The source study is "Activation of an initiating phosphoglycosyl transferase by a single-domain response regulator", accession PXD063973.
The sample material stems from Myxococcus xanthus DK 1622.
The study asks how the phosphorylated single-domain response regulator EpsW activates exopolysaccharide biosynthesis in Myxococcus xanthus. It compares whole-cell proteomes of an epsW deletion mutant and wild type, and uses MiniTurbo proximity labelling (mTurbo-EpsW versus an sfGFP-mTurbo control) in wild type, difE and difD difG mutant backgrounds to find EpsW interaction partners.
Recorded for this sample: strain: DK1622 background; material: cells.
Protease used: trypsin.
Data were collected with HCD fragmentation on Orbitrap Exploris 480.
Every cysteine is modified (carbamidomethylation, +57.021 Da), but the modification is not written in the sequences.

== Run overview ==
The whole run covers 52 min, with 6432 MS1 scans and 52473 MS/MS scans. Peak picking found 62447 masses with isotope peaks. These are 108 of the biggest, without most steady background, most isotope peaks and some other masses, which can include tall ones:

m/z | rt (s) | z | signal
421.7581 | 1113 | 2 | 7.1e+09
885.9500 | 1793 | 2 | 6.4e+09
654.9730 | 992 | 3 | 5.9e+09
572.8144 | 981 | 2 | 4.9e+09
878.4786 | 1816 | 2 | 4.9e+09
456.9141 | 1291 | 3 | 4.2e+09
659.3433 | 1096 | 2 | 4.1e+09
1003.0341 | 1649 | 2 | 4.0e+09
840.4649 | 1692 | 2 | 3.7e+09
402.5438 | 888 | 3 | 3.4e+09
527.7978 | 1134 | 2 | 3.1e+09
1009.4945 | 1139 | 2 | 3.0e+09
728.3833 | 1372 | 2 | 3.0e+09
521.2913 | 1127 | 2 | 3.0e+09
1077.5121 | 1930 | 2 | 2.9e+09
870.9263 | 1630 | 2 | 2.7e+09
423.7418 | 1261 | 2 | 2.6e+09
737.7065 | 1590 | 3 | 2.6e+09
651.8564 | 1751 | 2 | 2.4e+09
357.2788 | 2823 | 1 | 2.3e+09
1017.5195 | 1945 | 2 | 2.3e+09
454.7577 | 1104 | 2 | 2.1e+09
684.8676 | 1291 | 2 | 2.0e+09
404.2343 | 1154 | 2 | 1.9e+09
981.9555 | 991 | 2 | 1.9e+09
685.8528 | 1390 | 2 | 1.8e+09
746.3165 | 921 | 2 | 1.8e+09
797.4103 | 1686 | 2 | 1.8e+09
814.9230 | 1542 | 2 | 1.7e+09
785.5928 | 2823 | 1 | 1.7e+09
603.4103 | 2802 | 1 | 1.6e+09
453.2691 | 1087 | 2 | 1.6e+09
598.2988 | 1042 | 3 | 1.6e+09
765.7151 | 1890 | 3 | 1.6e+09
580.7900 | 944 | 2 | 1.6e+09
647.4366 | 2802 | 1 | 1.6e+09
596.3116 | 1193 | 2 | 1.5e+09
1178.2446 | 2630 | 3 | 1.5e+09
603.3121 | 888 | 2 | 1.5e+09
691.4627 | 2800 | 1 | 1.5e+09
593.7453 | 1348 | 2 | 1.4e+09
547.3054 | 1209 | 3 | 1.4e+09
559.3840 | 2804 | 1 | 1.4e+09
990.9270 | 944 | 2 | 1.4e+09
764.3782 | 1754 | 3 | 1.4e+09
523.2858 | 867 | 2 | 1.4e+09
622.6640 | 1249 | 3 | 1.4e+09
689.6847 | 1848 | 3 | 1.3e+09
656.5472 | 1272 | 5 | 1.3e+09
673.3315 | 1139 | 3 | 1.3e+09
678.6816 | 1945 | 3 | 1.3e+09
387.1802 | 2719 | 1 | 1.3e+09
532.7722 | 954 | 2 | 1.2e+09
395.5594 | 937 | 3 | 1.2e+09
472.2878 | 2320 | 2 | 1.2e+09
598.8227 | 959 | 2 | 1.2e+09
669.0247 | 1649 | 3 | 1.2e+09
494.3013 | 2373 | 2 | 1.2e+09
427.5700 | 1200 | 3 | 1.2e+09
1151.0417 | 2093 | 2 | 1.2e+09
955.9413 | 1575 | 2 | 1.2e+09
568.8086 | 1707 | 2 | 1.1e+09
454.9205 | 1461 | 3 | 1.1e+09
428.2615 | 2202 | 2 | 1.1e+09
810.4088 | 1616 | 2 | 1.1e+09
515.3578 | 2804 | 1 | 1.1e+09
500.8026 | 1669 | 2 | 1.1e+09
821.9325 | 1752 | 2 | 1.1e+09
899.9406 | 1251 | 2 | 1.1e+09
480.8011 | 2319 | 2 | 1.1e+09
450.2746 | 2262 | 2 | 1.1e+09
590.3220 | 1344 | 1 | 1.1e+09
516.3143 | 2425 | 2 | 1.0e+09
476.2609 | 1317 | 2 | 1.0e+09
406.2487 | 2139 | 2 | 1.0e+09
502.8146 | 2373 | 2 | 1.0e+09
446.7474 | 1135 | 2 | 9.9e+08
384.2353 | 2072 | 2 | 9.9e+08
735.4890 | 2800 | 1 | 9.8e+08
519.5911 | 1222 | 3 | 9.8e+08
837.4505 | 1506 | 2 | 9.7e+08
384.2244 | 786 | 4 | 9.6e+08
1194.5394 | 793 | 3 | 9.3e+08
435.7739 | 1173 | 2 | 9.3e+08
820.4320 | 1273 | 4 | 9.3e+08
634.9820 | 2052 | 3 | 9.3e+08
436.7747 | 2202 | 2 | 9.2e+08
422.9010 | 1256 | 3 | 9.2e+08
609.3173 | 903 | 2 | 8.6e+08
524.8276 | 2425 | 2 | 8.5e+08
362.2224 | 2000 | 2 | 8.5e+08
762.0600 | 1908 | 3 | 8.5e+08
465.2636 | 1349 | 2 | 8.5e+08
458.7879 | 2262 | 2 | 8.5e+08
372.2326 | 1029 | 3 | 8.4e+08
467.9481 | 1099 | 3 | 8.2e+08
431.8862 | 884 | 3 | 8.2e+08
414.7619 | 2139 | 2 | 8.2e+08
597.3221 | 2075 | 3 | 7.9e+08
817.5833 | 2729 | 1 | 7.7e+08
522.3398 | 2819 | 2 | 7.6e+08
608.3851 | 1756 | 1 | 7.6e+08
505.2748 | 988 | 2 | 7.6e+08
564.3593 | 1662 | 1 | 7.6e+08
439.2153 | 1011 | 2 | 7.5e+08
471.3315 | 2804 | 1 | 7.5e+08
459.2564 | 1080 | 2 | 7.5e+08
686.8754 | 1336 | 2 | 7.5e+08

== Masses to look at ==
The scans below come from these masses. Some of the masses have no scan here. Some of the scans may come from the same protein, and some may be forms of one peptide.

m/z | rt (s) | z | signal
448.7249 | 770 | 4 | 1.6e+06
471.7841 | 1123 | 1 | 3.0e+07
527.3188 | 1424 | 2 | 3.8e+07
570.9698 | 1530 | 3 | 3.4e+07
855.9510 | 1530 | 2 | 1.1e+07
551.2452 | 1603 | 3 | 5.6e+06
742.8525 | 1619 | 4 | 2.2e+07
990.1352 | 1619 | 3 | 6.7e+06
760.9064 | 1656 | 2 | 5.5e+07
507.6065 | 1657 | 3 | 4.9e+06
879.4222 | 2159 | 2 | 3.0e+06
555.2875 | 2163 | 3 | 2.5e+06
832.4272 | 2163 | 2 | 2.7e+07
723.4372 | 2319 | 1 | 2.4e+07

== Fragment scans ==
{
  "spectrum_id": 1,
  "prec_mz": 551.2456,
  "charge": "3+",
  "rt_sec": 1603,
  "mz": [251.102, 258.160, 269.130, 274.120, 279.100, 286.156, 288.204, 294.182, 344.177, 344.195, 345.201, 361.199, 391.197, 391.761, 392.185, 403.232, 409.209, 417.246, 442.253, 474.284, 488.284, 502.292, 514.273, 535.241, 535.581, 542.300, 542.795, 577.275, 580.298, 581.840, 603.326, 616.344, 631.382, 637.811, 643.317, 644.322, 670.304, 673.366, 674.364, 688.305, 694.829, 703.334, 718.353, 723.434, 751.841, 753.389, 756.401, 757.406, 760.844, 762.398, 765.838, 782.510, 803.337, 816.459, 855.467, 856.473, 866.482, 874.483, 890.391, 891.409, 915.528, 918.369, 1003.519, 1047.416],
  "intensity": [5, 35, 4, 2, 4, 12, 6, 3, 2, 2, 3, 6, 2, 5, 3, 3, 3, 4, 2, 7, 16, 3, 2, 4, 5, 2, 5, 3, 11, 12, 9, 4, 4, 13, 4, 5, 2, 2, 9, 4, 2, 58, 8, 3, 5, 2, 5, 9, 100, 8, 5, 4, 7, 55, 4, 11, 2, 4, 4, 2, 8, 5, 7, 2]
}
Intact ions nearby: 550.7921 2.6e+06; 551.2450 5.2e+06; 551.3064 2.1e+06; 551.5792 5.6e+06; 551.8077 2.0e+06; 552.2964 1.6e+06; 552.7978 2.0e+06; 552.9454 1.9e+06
Candidates:
1. MDMDRLGDDELWR - confident, 99%
Source protein: Type II/IV secretion system protein (MXAN_3107, Q1D7R3)
Annotation: [(361.199, "y2"), (474.284, "y3"), (580.298, "y9++"), (603.326, "y4"), (637.811, "y10++"), (703.334, "y11++"), (718.353, "y5"), (751.841, "y12-H2O++"), (760.844, "y12++")]

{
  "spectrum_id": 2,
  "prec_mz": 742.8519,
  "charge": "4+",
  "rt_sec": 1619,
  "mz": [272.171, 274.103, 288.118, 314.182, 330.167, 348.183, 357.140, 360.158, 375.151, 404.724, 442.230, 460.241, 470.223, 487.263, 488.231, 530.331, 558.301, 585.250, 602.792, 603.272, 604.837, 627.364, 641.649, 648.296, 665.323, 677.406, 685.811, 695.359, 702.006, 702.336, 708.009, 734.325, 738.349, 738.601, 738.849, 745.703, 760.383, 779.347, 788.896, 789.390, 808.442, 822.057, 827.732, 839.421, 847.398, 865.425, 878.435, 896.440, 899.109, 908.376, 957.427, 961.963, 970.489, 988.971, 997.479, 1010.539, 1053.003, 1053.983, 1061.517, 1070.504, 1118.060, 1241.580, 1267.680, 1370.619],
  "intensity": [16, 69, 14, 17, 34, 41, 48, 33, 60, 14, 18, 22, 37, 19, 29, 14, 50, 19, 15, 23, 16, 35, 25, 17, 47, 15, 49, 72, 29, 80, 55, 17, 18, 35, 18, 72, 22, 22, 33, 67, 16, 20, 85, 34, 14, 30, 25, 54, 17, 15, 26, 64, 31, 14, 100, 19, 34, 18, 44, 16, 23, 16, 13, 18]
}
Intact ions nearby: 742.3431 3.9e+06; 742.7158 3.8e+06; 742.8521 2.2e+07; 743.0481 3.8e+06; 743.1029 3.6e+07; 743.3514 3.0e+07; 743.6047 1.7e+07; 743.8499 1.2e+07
Candidates:
1. SGETLDMLQAMNTGHDGSLTTLHANTPR - confident, 99%
Source protein: Type II/IV secretion system protein (MXAN_3107, Q1D7R3)
Annotation: [(272.171, "y2"), (274.103, "b3"), (288.118, "int GET"), (330.167, "int TLD"), (348.183, "y6++"), (357.140, "b4-H2O"), (360.158, "int LDM"), (375.151, "b4"), (404.724, "y7++"), (460.241, "a5"), (470.223, "b5-H2O"), (487.263, "y4"), (488.231, "b5"), (558.301, "y5"), (585.250, "b6-H2O"), (641.649, "y18+++"), (665.323, "y19+++"), (695.359, "y6"), (708.009, "y20+++"), (738.349, "parent-H2O++++"), (738.601, "parent-NH3++++"), (738.849, "parent-NH3++++ iso1"), (745.703, "y21+++"), (760.383, "y14++"), (788.896, "y15++"), (789.390, "y22+++"), (808.442, "y7"), (827.732, "y23+++"), (839.421, "y16++"), (847.398, "b8"), (865.425, "y24+++"), (896.440, "y17++"), (899.109, "y25+++"), (957.427, "b9-H2O"), (961.963, "y18++"), (988.971, "y19-NH3++"), (997.479, "y19++"), (1010.539, "y9"), (1053.003, "y20-NH3++"), (1061.517, "y20++"), (1118.060, "y21++"), (1241.580, "b24++"), (1267.680, "y12")]

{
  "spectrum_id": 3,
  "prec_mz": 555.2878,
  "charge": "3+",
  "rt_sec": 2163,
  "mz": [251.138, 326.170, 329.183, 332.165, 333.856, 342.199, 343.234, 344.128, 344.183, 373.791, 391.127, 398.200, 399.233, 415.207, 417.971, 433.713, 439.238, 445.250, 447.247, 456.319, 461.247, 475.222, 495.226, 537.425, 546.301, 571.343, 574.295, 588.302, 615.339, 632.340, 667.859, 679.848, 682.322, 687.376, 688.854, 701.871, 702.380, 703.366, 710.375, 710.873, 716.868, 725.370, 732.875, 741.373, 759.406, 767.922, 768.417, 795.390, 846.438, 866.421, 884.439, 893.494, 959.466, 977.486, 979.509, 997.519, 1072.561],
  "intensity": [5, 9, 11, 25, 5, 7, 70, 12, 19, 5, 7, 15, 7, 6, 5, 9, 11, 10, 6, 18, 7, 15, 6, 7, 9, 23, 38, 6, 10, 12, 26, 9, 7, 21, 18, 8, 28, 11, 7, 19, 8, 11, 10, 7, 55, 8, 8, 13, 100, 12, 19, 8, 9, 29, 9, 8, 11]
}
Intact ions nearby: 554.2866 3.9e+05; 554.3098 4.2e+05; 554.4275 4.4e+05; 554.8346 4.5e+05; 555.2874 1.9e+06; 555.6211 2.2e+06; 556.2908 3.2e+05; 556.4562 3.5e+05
Candidates:
1. LETMVLMSGMDLPVK - confident, 99%
Source protein: Type II/IV secretion system protein (MXAN_3107, Q1D7R3)
Annotation: [(326.170, "b3-H2O"), (332.165, "int TMV"), (343.234, "y3"), (344.183, "b3"), (391.127, "int SGMD"), (415.207, "y8-NH3++"), (445.250, "int TMVL"), (456.319, "y4"), (475.222, "b4"), (571.343, "y5"), (574.295, "b5"), (687.376, "b6"), (702.380, "y6"), (759.406, "y7"), (846.438, "y8"), (959.466, "y9-H2O"), (977.486, "y9"), (1072.561, "y10-H2O")]

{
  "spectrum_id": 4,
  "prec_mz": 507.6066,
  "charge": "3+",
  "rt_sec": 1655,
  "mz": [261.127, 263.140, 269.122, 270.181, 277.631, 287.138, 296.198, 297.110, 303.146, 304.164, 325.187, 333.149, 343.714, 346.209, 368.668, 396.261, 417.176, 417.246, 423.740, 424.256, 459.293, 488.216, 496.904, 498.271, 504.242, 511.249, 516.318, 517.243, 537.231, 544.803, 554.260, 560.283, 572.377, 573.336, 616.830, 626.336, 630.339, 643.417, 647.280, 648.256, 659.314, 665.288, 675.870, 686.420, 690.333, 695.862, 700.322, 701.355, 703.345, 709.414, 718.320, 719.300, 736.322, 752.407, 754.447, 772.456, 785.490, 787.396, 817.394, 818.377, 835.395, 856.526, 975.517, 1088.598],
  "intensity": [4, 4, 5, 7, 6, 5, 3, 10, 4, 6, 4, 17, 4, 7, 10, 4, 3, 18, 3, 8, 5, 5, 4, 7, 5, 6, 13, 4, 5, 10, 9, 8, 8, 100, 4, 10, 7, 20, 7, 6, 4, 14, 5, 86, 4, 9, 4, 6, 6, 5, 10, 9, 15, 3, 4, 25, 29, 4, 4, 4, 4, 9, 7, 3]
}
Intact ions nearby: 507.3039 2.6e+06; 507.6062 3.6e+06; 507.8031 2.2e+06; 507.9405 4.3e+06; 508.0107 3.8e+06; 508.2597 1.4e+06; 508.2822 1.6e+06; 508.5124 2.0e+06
Candidates:
1. TFSSNQAVLGVIER - confident, 99%
Source protein: Type II/IV secretion system protein (MXAN_3107, Q1D7R3)
Annotation: [(270.181, "int VLG"), (287.138, "y2-NH3"), (304.164, "y2"), (343.714, "y6++"), (417.176, "int SSNQ"), (417.246, "y3"), (516.318, "y4"), (537.231, "b5"), (573.336, "y5"), (647.280, "b6-H2O"), (665.288, "b6"), (686.420, "y6"), (718.320, "b7-H2O"), (719.300, "b7-NH3"), (736.322, "b7"), (785.490, "y7"), (835.395, "b8"), (856.526, "y8")]

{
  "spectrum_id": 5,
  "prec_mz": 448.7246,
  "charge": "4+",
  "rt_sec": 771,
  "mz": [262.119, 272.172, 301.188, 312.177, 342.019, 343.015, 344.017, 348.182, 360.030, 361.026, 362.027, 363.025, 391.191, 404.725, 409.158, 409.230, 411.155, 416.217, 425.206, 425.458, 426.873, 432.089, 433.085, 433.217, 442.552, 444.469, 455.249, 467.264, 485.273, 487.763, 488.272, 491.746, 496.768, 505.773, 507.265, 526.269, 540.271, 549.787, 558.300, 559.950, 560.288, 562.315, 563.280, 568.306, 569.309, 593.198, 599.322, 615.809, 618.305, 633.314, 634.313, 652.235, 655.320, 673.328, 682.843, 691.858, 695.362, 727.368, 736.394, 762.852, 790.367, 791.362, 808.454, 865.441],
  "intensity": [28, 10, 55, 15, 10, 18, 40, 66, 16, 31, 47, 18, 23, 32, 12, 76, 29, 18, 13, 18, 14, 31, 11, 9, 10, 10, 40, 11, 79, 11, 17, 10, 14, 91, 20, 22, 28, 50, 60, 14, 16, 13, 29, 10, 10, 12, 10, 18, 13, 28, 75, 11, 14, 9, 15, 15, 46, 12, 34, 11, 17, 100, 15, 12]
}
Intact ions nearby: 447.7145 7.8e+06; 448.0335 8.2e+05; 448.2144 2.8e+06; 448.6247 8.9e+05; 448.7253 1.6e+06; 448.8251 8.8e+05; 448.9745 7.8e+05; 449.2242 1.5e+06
Relative to scan 2, this peptide measures about 1176.51 Da lighter. Recurring here: scan 2's y2, y5, y6, y6++, y7 and y7++.
Candidates:
1. NTGHDGSLTTLHANTPR - confident, 99%
Source protein: Type II/IV secretion system protein (MXAN_3107, Q1D7R3)
Annotation: [(272.172, "y2"), (348.182, "y6++"), (404.725, "y7++"), (444.469, "parent-NH3++++"), (455.249, "y8++"), (496.768, "y9-H2O++"), (505.773, "y9++"), (507.265, "y14+++"), (526.269, "y15+++"), (558.300, "y5"), (559.950, "y16+++"), (560.288, "y16+++ iso1"), (562.315, "y10++"), (652.235, "b7-NH3"), (682.843, "y13-H2O++"), (691.858, "y13++"), (695.362, "y6"), (808.454, "y7")]

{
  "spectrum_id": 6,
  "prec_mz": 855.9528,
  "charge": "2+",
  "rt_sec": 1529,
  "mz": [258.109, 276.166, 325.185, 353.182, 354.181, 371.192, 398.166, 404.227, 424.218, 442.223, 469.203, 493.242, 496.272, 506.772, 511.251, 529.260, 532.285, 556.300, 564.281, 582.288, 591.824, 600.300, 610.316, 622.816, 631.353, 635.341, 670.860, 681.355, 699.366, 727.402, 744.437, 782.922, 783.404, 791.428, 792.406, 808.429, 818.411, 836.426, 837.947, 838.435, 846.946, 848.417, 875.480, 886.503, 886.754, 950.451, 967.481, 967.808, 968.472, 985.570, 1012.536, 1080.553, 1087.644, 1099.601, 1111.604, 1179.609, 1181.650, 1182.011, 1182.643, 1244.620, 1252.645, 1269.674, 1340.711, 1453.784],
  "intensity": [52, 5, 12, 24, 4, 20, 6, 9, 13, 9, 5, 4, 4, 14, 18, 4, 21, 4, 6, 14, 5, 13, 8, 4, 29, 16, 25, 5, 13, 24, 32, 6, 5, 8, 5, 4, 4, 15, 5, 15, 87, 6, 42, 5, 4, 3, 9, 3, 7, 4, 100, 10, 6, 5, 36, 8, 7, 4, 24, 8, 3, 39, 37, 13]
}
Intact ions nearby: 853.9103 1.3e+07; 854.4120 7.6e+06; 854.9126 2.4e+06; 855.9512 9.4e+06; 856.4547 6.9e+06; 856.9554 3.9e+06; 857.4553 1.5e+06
Candidates:
1. EQIASAVHMIVQQTR - confident, 99%
Source protein: Type II/IV secretion system protein (MXAN_3107, Q1D7R3)
Annotation: [(258.109, "b2"), (276.166, "y2"), (353.182, "b3-H2O"), (371.192, "b3"), (404.227, "y3"), (424.218, "b4-H2O"), (506.772, "y8++"), (511.251, "b5-H2O"), (529.260, "b5"), (532.285, "y4"), (556.300, "y9++"), (582.288, "b6-H2O"), (591.824, "y10++"), (600.300, "b6"), (631.353, "y5"), (635.341, "y11++"), (670.860, "y12++"), (681.355, "b7-H2O"), (699.366, "b7"), (727.402, "y13++"), (744.437, "y6"), (782.922, "y14-NH3++"), (791.428, "y14++"), (808.429, "a8"), (818.411, "b8-H2O"), (836.426, "b8"), (846.946, "parent-H2O++"), (875.480, "y7"), (1012.536, "y8"), (1080.553, "b10"), (1111.604, "y9"), (1179.609, "b11"), (1182.643, "y10"), (1252.645, "y11-NH3"), (1269.674, "y11"), (1340.711, "y12"), (1453.784, "y13")]

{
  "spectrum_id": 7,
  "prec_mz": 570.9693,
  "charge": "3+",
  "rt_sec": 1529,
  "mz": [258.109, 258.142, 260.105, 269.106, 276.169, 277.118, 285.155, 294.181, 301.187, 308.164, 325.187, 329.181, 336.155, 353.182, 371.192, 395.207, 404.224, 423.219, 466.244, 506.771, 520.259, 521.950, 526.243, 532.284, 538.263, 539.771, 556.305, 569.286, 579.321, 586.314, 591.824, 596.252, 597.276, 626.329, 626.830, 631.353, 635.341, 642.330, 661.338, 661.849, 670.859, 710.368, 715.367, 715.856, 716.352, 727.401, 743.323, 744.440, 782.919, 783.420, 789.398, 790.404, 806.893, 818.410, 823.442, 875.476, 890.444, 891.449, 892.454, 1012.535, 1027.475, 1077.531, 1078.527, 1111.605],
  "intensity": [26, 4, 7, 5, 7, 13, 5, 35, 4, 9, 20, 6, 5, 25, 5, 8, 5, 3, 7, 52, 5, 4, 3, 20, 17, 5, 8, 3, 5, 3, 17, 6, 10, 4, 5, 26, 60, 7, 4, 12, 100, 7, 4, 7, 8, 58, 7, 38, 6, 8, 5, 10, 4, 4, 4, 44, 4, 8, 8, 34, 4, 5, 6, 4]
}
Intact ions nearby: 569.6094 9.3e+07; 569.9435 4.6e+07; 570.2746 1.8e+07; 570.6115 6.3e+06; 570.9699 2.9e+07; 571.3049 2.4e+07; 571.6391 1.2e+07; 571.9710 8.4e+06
The same neutral mass as scan 6, at another charge and at about the same time. Recurring here: that scan's y8, y8++, y9, y9++, y10++, y11++, y12++ and y13++.
Candidates:
1. EQIASAVHMIVQQTR - confident, 99%
Source protein: Type II/IV secretion system protein (MXAN_3107, Q1D7R3)
Annotation: [(258.109, "b2"), (269.106, "int HM"), (276.169, "y2"), (329.181, "int ASAV"), (353.182, "b3-H2O"), (371.192, "b3"), (395.207, "int SAVH"), (404.224, "y3"), (506.771, "y8++"), (532.284, "y4"), (556.305, "y9++"), (591.824, "y10++"), (626.329, "y11-H2O++"), (626.830, "y11-NH3++"), (631.353, "y5"), (635.341, "y11++"), (661.849, "y12-H2O++"), (670.859, "y12++"), (727.401, "y13++"), (744.440, "y6"), (782.919, "y14-NH3++"), (783.420, "y14-NH3++ iso1"), (818.410, "b8-H2O"), (875.476, "y7"), (1012.535, "y8"), (1111.605, "y9")]

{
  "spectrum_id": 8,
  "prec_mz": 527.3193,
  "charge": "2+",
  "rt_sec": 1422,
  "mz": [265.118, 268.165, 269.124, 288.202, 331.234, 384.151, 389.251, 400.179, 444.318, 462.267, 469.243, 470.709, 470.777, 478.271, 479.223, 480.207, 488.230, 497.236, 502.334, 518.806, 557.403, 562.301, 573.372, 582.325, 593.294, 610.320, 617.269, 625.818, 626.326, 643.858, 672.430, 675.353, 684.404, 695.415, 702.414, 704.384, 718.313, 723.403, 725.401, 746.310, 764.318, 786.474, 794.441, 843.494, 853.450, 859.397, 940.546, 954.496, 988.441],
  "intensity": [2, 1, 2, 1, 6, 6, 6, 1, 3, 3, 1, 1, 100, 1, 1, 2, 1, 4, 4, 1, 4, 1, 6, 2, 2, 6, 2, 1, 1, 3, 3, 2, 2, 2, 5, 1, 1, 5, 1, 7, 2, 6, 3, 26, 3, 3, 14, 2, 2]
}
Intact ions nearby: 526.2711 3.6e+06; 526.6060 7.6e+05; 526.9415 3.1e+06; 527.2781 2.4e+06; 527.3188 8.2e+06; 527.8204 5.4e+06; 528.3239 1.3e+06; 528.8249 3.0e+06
Candidates:
1. LPGNDIILAK - confident, 99%
Source protein: Type II/IV secretion system protein (MXAN_3107, Q1D7R3)
Annotation: [(268.165, "b3"), (269.124, "int PGN"), (331.234, "y3"), (384.151, "int PGND"), (444.318, "y4"), (462.267, "y9-NH3++"), (469.243, "a5"), (470.777, "y9++"), (479.223, "b5-H2O"), (480.207, "b5-NH3"), (497.236, "b5"), (518.806, "parent-NH3++"), (557.403, "y5"), (582.325, "a6"), (593.294, "b6-NH3"), (610.320, "b6"), (672.430, "y6"), (723.403, "b7"), (786.474, "y7"), (843.494, "y8"), (940.546, "y9")]
Likely interfering peptide: EYGREEIEAITLR (3+), giving y2 288.202, y3 389.251, y4 502.334, y5 573.372, y6 702.414, b6 764.318

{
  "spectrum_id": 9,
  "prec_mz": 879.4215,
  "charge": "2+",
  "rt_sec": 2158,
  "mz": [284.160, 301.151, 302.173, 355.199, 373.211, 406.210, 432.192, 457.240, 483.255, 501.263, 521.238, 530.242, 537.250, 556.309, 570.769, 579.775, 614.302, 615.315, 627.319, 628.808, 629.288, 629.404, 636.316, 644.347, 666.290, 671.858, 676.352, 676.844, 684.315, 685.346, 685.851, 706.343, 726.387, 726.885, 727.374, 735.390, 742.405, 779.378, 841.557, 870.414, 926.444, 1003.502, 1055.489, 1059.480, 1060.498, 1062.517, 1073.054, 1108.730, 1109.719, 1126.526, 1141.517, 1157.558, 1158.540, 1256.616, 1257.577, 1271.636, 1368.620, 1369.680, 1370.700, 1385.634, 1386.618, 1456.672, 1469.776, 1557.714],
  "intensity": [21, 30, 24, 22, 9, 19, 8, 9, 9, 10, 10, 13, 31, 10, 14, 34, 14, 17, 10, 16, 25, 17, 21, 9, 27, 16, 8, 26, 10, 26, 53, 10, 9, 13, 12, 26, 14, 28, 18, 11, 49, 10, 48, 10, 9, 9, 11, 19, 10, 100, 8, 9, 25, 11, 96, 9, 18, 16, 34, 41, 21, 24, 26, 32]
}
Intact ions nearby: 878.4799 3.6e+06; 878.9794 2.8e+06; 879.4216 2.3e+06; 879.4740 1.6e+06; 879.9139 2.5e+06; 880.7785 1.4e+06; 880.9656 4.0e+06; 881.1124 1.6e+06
Candidates:
1. TVTAQMAEFLEMCVK - probable, 90%
Source protein: Type II/IV secretion system protein (MXAN_3107, Q1D7R3)
Annotation: [(284.160, "b3-H2O"), (301.151, "int TAQ"), (302.173, "b3"), (355.199, "b4-H2O"), (373.211, "b4"), (406.210, "y3"), (432.192, "int TAQM"), (483.255, "b5-H2O"), (501.263, "b5"), (521.238, "int FLEM"), (537.250, "y4"), (614.302, "b6-H2O"), (629.288, "y10++"), (666.290, "y5"), (684.315, "y11-H2O++"), (685.346, "b7-H2O"), (779.378, "y6"), (870.414, "parent-H2O++"), (926.444, "y7"), (1055.489, "y8"), (1126.526, "y9"), (1257.577, "y10"), (1368.620, "y11-NH3"), (1385.634, "y11"), (1456.672, "y12"), (1557.714, "y13")]

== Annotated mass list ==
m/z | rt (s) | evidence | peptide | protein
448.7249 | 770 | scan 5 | NTGHDGSLTTLHANTPR | Type II/IV secretion system protein (Q1D7R3)
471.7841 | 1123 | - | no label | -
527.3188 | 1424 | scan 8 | LPGNDIILAK | Type II/IV secretion system protein (Q1D7R3)
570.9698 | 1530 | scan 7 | EQIASAVHMIVQQTR | Type II/IV secretion system protein (Q1D7R3)
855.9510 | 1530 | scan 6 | EQIASAVHMIVQQTR | Type II/IV secretion system protein (Q1D7R3)
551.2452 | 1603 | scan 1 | MDMDRLGDDELWR | Type II/IV secretion system protein (Q1D7R3)
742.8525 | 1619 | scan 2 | SGETLDMLQAMNTGHDGSLTTLHANTPR | Type II/IV secretion system protein (Q1D7R3)
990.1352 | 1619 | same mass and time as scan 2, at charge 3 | SGETLDMLQAMNTGHDGSLTTLHANTPR | Type II/IV secretion system protein (Q1D7R3)
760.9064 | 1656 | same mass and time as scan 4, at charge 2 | TFSSNQAVLGVIER | Type II/IV secretion system protein (Q1D7R3)
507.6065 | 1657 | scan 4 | TFSSNQAVLGVIER | Type II/IV secretion system protein (Q1D7R3)
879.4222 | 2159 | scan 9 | TVTAQMAEFLEMCVK | Type II/IV secretion system protein (Q1D7R3)
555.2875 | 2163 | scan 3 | LETMVLMSGMDLPVK | Type II/IV secretion system protein (Q1D7R3)
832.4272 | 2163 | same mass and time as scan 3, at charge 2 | LETMVLMSGMDLPVK | Type II/IV secretion system protein (Q1D7R3)
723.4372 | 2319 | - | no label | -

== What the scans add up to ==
- Scans 1, 2, 3, 4, 5, 6, 7, 8 and 9: 8 peptides of Type II/IV secretion system protein (MXAN_3107, Q1D7R3). These scans cover residues 28-37, 194-206, 282-295, 355-369, 457-484, 490-504 and 508-522 of its 595 residues.